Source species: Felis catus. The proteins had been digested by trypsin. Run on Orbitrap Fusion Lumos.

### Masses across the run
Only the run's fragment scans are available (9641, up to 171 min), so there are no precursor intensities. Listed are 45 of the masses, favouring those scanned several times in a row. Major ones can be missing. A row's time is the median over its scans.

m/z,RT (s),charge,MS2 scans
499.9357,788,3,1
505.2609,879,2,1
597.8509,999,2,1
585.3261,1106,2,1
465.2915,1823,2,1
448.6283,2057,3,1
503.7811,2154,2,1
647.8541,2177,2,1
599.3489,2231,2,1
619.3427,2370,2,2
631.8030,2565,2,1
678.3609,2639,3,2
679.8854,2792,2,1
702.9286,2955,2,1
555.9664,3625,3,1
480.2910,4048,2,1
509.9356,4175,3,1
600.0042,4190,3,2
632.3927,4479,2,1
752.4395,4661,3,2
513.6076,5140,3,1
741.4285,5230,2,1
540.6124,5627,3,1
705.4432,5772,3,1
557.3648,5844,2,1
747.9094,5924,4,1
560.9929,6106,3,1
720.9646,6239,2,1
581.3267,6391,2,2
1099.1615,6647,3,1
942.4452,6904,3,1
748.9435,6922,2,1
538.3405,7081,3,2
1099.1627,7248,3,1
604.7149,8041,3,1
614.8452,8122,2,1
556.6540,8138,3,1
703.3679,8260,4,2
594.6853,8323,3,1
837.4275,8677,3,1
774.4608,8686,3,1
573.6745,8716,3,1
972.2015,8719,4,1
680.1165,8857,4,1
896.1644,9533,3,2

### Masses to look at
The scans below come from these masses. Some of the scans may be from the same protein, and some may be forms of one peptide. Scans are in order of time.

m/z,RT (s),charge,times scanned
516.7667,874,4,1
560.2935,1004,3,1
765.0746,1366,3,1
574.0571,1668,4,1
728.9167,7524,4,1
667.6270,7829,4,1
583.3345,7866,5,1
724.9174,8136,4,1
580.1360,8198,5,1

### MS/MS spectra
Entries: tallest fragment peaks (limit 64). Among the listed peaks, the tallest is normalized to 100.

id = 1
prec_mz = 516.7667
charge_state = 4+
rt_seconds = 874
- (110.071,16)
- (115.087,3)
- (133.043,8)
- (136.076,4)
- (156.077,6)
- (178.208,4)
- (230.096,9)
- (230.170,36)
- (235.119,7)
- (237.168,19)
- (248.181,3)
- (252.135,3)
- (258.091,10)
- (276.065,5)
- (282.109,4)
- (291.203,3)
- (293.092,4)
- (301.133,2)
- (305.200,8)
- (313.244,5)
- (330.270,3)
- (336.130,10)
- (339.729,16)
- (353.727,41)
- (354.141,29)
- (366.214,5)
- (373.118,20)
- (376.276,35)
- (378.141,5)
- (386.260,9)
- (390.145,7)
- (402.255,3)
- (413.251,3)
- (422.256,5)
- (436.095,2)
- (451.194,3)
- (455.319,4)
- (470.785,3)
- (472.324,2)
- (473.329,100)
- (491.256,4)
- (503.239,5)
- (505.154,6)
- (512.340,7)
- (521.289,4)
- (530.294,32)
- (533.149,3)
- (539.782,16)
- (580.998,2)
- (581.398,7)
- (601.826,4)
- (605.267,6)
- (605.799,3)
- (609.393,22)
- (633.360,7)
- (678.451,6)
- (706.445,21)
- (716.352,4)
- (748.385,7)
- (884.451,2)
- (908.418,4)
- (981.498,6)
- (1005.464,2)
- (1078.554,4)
Candidates:
  TDHPPGPK(tmt)PC(cam)DC(cam)PK(tmt) | 99%
Annotated peaks: 110.071: imm H; 133.043: imm C(cam); 230.096: internal PC(cam)-28; 230.170: tag ion; 235.119: internal HP; 237.168: y(2)^2; 252.135: internal PPG; 258.091: internal PC(cam); 276.065: internal C(cam)D; 336.130: b(3)-18; 354.141: b(3); 373.118: internal PC(cam)D; 376.276: y(1); 436.095: internal C(cam)DC(cam); 451.194: b(4); 455.319: y(2)-18; 473.329: y(2); 503.239: y(6)^2; 512.340: internal GPK(tmt); 521.289: b(8)-18^2; 530.294: b(8)^2; 533.149: internal PC(cam)DC(cam); 605.267: b(6); 609.393: internal PGPK(tmt); 633.360: y(3); 706.445: internal PPGPK(tmt); 716.352: b(11)^2; 748.385: y(4); 908.418: y(5); 1005.464: y(6)

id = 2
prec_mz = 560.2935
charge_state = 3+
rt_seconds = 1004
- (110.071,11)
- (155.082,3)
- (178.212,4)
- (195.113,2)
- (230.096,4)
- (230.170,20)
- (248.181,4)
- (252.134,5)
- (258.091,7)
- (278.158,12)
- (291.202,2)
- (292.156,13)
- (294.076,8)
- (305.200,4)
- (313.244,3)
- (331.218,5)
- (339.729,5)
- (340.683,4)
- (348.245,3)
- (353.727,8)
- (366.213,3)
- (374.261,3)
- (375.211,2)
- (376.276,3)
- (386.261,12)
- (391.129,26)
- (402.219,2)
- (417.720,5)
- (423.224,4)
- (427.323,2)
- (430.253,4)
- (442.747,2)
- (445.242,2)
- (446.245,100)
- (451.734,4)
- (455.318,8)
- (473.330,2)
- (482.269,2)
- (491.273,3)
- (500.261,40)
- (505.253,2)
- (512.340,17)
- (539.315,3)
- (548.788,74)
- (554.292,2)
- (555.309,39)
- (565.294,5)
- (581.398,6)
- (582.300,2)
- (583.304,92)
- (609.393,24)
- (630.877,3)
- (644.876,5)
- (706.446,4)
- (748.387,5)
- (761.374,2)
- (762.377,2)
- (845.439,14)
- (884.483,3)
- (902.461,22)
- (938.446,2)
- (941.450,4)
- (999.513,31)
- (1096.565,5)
Candidates:
  (tmt)-TDHPPGPK(tmt)PC(cam)D | 99%
Annotated peaks: 110.071: imm H; 155.082: internal PG; 195.113: internal PP; 230.096: internal PC(cam)-28; 230.170: tag ion; 252.134: internal PPG; 258.091: internal PC(cam); 292.156: b(3)^2; 294.076: y(2); 331.218: b(1); 340.683: b(4)^2; 391.129: y(3); 417.720: b(6)^2; 423.224: y(5)^2; 427.323: internal PK(tmt)-28; 446.245: b(2); 451.734: y(6)^2; 455.318: internal PK(tmt); 500.261: y(7)^2; 512.340: internal GPK(tmt); 548.788: y(8)^2; 554.292: precursor-18^3; 555.309: a(3); 565.294: b(3)-18; 583.304: b(3); 609.393: internal PGPK(tmt); 644.876: b(8)^2; 706.446: internal PPGPK(tmt); 748.387: y(4); 845.439: y(5); 902.461: y(6); 999.513: y(7); 1096.565: y(8)

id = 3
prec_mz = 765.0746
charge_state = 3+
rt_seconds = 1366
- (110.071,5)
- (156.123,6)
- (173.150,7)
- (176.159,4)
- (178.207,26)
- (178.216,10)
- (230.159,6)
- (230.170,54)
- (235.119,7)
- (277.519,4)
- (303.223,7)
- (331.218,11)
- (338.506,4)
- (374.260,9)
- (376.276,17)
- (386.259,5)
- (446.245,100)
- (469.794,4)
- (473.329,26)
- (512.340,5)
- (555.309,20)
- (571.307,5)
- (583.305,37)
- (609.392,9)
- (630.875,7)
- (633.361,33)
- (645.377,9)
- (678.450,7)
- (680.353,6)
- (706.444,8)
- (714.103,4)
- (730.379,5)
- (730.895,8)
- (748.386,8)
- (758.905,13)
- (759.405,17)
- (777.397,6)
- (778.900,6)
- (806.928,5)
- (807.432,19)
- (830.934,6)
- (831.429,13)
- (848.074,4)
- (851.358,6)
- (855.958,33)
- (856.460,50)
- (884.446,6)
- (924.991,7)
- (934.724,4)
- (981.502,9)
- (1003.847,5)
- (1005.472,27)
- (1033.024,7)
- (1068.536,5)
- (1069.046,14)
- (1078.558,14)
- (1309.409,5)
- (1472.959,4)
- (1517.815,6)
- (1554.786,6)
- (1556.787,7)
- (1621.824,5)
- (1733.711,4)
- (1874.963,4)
Compared with scan 1, the neutral mass is about 229.16 Da heavier. Shared peaks include that scan's y(1), y(2), y(3), y(4) and y(6). Moved by the same mass, divided by the ion's charge: that scan's b(3) to 583.305, b(4) to 680.353, b(11)^2 to 830.934.
Candidates:
  (tmt)-TDHPPGPK(tmt)PC(cam)DC(cam)PK(tmt) | 99%
Annotated peaks: 110.071: imm H; 230.170: tag ion; 235.119: internal HP; 303.223: a(1); 331.218: b(1); 376.276: y(1); 446.245: b(2); 473.329: y(2); 512.340: internal GPK(tmt); 555.309: a(3); 583.305: b(3); 609.392: internal PGPK(tmt); 633.361: y(3); 680.353: b(4); 706.444: internal PPGPK(tmt); 730.379: y(4)-18; 748.386: y(4); 758.905: y(9)^2; 759.405: precursor-17^3; 807.432: y(10)^2; 830.934: b(11)^2; 855.958: y(11)^2; 856.460: y(11)^2 iso1; 1005.472: y(6)

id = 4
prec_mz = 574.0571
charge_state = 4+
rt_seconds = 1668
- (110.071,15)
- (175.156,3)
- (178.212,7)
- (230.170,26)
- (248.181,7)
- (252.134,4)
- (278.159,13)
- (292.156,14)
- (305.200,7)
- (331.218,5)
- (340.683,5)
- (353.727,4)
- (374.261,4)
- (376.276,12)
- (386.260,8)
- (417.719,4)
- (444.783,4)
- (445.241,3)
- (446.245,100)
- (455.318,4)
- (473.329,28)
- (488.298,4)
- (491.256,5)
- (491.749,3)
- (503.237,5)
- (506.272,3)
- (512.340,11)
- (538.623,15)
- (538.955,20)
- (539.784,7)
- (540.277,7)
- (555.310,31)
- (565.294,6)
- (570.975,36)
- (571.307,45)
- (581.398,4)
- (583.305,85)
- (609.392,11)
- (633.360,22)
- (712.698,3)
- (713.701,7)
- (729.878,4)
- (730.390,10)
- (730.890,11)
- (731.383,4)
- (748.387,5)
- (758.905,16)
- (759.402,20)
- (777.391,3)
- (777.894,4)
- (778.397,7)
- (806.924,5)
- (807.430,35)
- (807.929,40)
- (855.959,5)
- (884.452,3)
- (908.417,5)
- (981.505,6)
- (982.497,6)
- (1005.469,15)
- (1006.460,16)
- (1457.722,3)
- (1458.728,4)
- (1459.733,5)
The same neutral mass as scan 3, in a different charge state, but 5 min later. The peaks in common include that scan's y(1), y(2), y(3), y(4), y(6), y(9)^2, y(10)^2 and y(11)^2.
Candidates:
  (tmt)-TDHPPGPK(tmt)PC(cam)DC(cam)PK(tmt) | 99%
Annotated peaks: 110.071: imm H; 230.170: tag ion; 252.134: internal PPG; 292.156: b(3)^2; 331.218: b(1); 340.683: b(4)^2; 376.276: y(1); 417.719: b(6)^2; 446.245: b(2); 455.318: y(2)-18; 473.329: y(2); 503.237: y(6)^2; 506.272: y(9)^3; 512.340: internal GPK(tmt); 538.623: y(10)^3; 538.955: y(10)^3 iso1; 555.310: a(3); 565.294: b(3)-18; 570.975: y(11)^3; 571.307: y(11)^3 iso1; 583.305: b(3); 609.392: internal PGPK(tmt); 633.360: y(3); 730.390: y(8)^2; 730.890: y(8)^2 iso1; 748.387: y(4); 758.905: y(9)^2; 759.402: b(5)-18; 807.430: y(10)^2; 807.929: y(10)^2 iso1; 855.959: y(11)^2; 908.417: y(5); 1005.469: y(6)

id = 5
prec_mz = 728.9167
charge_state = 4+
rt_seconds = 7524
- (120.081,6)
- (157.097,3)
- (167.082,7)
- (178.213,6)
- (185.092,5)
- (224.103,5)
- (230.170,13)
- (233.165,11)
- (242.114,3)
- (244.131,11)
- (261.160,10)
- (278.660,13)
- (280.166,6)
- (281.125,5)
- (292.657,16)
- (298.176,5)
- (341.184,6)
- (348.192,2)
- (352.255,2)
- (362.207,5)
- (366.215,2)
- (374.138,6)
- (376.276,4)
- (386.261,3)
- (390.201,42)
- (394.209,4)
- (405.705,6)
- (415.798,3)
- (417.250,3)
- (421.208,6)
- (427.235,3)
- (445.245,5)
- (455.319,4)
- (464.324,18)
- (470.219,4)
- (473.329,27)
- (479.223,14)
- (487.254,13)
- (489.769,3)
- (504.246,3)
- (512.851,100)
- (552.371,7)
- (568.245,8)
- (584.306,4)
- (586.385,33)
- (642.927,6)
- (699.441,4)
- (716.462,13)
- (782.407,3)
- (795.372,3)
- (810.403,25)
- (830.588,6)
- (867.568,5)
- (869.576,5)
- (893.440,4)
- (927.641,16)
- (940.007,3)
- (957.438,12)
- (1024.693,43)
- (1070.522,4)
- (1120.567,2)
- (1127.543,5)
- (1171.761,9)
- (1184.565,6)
Candidates:
  (tmt)-C(cam)PPPEM(ox)LGGPSIFIFPPK(tmt)PK(tmt) | 99%
Annotated peaks: 120.081: imm F; 157.097: internal PS-28; 167.082: internal PS-18; 185.092: internal PS; 224.103: internal GPS-18; 230.170: tag ion; 233.165: internal IF-28; 242.114: internal GPS; 261.160: internal IF; 280.166: internal PSI-18; 298.176: internal PSI; 348.192: internal SIF; 362.207: a(1); 374.138: internal PEM(ox); 376.276: y(1); 390.201: b(1); 415.798: y(3)^2; 421.208: internal PPPE; 445.245: internal PSIF; 455.319: y(2)-18; 464.324: y(4)^2; 473.329: y(2); 487.254: b(2); 512.851: y(5)^2; 552.371: internal PPK(tmt); 568.245: internal PPPEM(ox); 584.306: b(3); 586.385: y(6)^2; 642.927: y(7)^2; 699.441: internal FPPK(tmt); 716.462: y(8)^2; 782.407: a(5); 810.403: b(5); 830.588: y(3); 893.440: b(6)-64; 927.641: y(4); 957.438: b(6); 1024.693: y(5); 1070.522: b(7); 1120.567: b(9)-64; 1127.543: b(8); 1171.761: y(6); 1184.565: b(9)

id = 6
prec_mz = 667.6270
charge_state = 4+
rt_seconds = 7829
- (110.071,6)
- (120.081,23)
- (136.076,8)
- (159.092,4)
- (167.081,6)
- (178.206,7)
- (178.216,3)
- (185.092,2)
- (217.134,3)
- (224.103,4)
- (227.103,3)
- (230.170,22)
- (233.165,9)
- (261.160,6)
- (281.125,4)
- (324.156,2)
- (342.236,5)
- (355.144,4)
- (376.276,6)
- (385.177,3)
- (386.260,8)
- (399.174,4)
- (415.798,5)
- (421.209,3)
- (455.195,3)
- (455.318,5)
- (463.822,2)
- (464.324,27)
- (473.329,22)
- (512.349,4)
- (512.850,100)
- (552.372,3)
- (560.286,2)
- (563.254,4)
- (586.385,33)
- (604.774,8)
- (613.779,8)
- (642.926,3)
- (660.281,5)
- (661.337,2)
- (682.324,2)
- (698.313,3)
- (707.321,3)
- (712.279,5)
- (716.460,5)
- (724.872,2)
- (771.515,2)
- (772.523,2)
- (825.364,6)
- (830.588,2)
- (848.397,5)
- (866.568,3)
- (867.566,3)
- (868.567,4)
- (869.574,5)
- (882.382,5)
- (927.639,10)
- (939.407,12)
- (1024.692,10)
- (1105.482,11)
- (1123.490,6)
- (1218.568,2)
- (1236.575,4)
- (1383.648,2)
Compared with scan 5, the neutral mass is about 245.16 Da lighter. Shared peaks include that scan's y(3)^2, y(4), y(4)^2, y(5), y(5)^2, y(6)^2, y(7)^2 and y(8)^2. Moved by the same mass: that scan's b(6) to 712.279, b(7) to 825.364, b(8) to 882.382, b(9) to 939.407.
Candidates:
  C(cam)PPPEMLGGPSIFIFPPK(tmt)PK(tmt) | 99%
Annotated peaks: 120.081: imm F; 167.081: internal PS-18; 185.092: internal PS; 227.103: internal PE; 230.170: tag ion; 233.165: internal IF-28; 261.160: internal IF; 324.156: internal PPE; 342.236: y(5)^3; 355.144: b(3); 376.276: y(1); 415.798: y(3)^2; 421.209: internal PPPE; 455.195: internal PPEM; 455.318: y(2)-18; 464.324: y(4)^2; 473.329: y(2); 512.850: y(5)^2; 552.372: internal PPK(tmt); 586.385: y(6)^2; 642.926: y(7)^2; 712.279: b(6); 716.460: y(8)^2; 825.364: b(7); 830.588: y(3); 882.382: b(8); 927.639: y(4); 939.407: b(9); 1024.692: y(5); 1105.482: b(11)-18; 1123.490: b(11); 1218.568: b(12)-18; 1236.575: b(12); 1383.648: b(13)

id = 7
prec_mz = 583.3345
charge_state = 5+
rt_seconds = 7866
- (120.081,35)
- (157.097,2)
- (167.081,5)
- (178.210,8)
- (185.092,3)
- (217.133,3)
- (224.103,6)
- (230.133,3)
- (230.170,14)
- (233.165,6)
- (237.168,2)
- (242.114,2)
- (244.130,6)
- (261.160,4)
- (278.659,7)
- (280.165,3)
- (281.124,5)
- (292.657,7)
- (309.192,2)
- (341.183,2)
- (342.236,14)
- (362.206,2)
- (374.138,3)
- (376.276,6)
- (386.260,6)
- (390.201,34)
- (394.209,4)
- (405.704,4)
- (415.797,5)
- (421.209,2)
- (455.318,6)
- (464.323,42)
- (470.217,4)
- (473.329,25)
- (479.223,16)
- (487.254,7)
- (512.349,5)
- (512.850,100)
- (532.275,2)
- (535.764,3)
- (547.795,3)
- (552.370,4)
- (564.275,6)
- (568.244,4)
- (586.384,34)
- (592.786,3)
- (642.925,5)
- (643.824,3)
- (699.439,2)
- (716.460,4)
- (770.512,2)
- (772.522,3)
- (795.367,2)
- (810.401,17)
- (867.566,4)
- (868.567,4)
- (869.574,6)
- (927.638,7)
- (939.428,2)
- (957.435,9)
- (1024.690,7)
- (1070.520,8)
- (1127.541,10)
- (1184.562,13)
Same neutral mass as scan 5, in a different charge state, but 6 min later. Shared peaks include scan 5's y(3)^2, y(4), y(4)^2, y(5), y(5)^2, y(6)^2, y(7)^2 and y(8)^2.
Candidates:
  (tmt)-C(cam)PPPEM(ox)LGGPSIFIFPPK(tmt)PK(tmt) | 99%
Annotated peaks: 120.081: imm F; 157.097: internal PS-28; 167.081: internal PS-18; 185.092: internal PS; 224.103: internal GPS-18; 230.170: tag ion; 233.165: internal IF-28; 237.168: y(2)^2; 242.114: internal GPS; 261.160: internal IF; 342.236: y(5)^3; 362.206: a(1); 374.138: internal PEM(ox); 376.276: y(1); 390.201: b(1); 415.797: y(3)^2; 421.209: internal PPPE; 455.318: y(2)-18; 464.323: y(4)^2; 473.329: y(2); 487.254: b(2); 512.850: y(5)^2; 552.370: internal PPK(tmt); 568.244: internal PPPEM(ox); 586.384: y(6)^2; 642.925: y(7)^2; 699.439: internal FPPK(tmt); 716.460: y(8)^2; 810.401: b(5); 927.638: y(4); 939.428: b(6)-18; 957.435: b(6); 1024.690: y(5); 1070.520: b(7); 1127.541: b(8); 1184.562: b(9)

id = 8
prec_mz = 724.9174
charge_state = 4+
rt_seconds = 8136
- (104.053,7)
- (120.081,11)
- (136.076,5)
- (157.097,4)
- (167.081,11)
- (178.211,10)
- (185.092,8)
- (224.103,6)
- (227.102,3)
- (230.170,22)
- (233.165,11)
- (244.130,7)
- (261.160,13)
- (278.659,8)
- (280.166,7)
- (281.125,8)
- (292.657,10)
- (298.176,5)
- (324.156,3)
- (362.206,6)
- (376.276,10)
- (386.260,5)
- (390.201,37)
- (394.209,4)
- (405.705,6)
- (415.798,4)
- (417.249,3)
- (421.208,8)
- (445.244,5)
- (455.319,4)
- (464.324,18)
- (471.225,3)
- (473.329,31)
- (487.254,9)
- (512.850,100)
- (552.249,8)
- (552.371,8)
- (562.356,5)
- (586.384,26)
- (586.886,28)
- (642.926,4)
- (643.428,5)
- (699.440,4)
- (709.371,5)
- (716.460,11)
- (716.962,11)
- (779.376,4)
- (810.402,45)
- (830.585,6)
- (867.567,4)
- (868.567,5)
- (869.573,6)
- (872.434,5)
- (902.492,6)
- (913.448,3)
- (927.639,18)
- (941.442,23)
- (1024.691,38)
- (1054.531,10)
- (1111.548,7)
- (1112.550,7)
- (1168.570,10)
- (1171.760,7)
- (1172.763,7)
Against scan 6, this peptide measures about 229.16 Da heavier. The peaks in common include scan 6's y(3)^2, y(4), y(4)^2, y(5), y(5)^2, y(6)^2, y(7)^2 and y(8)^2. Moved by the same mass: that scan's b(6) to 941.442, b(7) to 1054.531, b(8) to 1111.548, b(9) to 1168.570.
Candidates:
  (tmt)-C(cam)PPPEMLGGPSIFIFPPK(tmt)PK(tmt) | 99%
Annotated peaks: 104.053: imm M; 120.081: imm F; 157.097: internal PS-28; 167.081: internal PS-18; 185.092: internal PS; 227.102: internal PE; 230.170: tag ion; 233.165: internal IF-28; 261.160: internal IF; 280.166: internal PSI-18; 298.176: internal PSI; 324.156: internal PPE; 362.206: a(1); 376.276: y(1); 390.201: b(1); 415.798: y(3)^2; 421.208: internal PPPE; 445.244: internal PSIF; 455.319: y(2)-18; 464.324: y(4)^2; 471.225: internal PEML; 473.329: y(2); 487.254: b(2); 512.850: y(5)^2; 552.249: internal PPPEM; 552.371: internal PPK(tmt); 586.384: y(6)^2; 586.886: y(6)^2 iso1; 642.926: y(7)^2; 643.428: y(7)^2 iso1; 699.440: internal FPPK(tmt); 716.460: y(8)^2; 716.962: y(8)^2 iso1; 810.402: b(5); 830.585: y(3); 913.448: a(6); 927.639: y(4); 941.442: b(6); 1024.691: y(5); 1054.531: b(7); 1111.548: b(8); 1112.550: b(8) iso1; 1168.570: b(9); 1171.760: y(6); 1172.763: y(6) iso1

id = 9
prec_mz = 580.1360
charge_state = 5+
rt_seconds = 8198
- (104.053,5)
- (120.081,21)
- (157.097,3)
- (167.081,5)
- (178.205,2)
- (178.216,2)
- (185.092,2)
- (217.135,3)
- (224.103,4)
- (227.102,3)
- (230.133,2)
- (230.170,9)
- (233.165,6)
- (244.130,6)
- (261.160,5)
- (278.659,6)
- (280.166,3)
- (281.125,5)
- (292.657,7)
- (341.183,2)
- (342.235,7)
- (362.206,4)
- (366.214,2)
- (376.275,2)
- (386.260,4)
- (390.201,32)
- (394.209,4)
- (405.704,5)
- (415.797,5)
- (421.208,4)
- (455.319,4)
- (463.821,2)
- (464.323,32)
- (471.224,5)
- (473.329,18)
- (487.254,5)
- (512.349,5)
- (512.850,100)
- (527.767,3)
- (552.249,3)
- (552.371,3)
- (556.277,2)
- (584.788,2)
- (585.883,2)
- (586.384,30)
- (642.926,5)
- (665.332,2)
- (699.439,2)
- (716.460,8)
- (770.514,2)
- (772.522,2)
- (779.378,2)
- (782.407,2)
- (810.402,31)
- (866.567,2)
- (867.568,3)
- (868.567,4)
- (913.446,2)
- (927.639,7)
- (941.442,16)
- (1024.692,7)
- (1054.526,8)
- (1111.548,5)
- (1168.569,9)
The same neutral mass as scan 8, in a different charge state. Shared peaks include scan 8's y(3)^2, y(4), y(4)^2, y(5), y(5)^2, y(6)^2, y(7)^2 and y(8)^2.
Candidates:
  (tmt)-C(cam)PPPEMLGGPSIFIFPPK(tmt)PK(tmt) | 99%
Annotated peaks: 104.053: imm M; 120.081: imm F; 157.097: internal PS-28; 167.081: internal PS-18; 185.092: internal PS; 227.102: internal PE; 230.170: tag ion; 233.165: internal IF-28; 261.160: internal IF; 342.235: y(5)^3; 362.206: a(1); 376.275: y(1); 390.201: b(1); 415.797: y(3)^2; 421.208: internal PPPE; 455.319: y(2)-18; 464.323: y(4)^2; 471.224: internal PEML; 473.329: y(2); 487.254: b(2); 512.850: y(5)^2; 552.249: internal PPPEM; 552.371: internal PPK(tmt); 586.384: y(6)^2; 642.926: y(7)^2; 665.332: internal PPPEML; 699.439: internal FPPK(tmt); 716.460: y(8)^2; 782.407: a(5); 810.402: b(5); 913.446: a(6); 927.639: y(4); 941.442: b(6); 1024.692: y(5); 1054.526: b(7); 1111.548: b(8); 1168.569: b(9)

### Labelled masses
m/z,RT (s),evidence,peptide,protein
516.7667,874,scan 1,TDHPPGPK(tmt)PC(cam)DC(cam)PK(tmt),Ig-like domain-containing protein (A0ABI7Y1J8)
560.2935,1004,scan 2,(tmt)-TDHPPGPK(tmt)PC(cam)D,Ig-like domain-containing protein (A0ABI7Y1J8)
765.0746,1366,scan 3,(tmt)-TDHPPGPK(tmt)PC(cam)DC(cam)PK(tmt),Ig-like domain-containing protein (A0ABI7Y1J8)
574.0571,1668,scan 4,(tmt)-TDHPPGPK(tmt)PC(cam)DC(cam)PK(tmt),Ig-like domain-containing protein (A0ABI7Y1J8)
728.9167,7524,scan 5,(tmt)-C(cam)PPPEM(ox)LGGPSIFIFPPK(tmt)PK(tmt),Ig-like domain-containing protein (A0ABI7Y1J8)
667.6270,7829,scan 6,C(cam)PPPEMLGGPSIFIFPPK(tmt)PK(tmt),Ig-like domain-containing protein (A0ABI7Y1J8)
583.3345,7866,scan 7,(tmt)-C(cam)PPPEM(ox)LGGPSIFIFPPK(tmt)PK(tmt),Ig-like domain-containing protein (A0ABI7Y1J8)
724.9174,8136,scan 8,(tmt)-C(cam)PPPEMLGGPSIFIFPPK(tmt)PK(tmt),Ig-like domain-containing protein (A0ABI7Y1J8)
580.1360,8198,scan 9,(tmt)-C(cam)PPPEMLGGPSIFIFPPK(tmt)PK(tmt),Ig-like domain-containing protein (A0ABI7Y1J8)

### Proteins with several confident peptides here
- Scans 1, 2, 3, 4, 5, 6, 7, 8 and 9: 3 peptides of Ig-like domain-containing protein (A0ABI7Y1J8). These scans cover residues 237-270 of its 471 residues.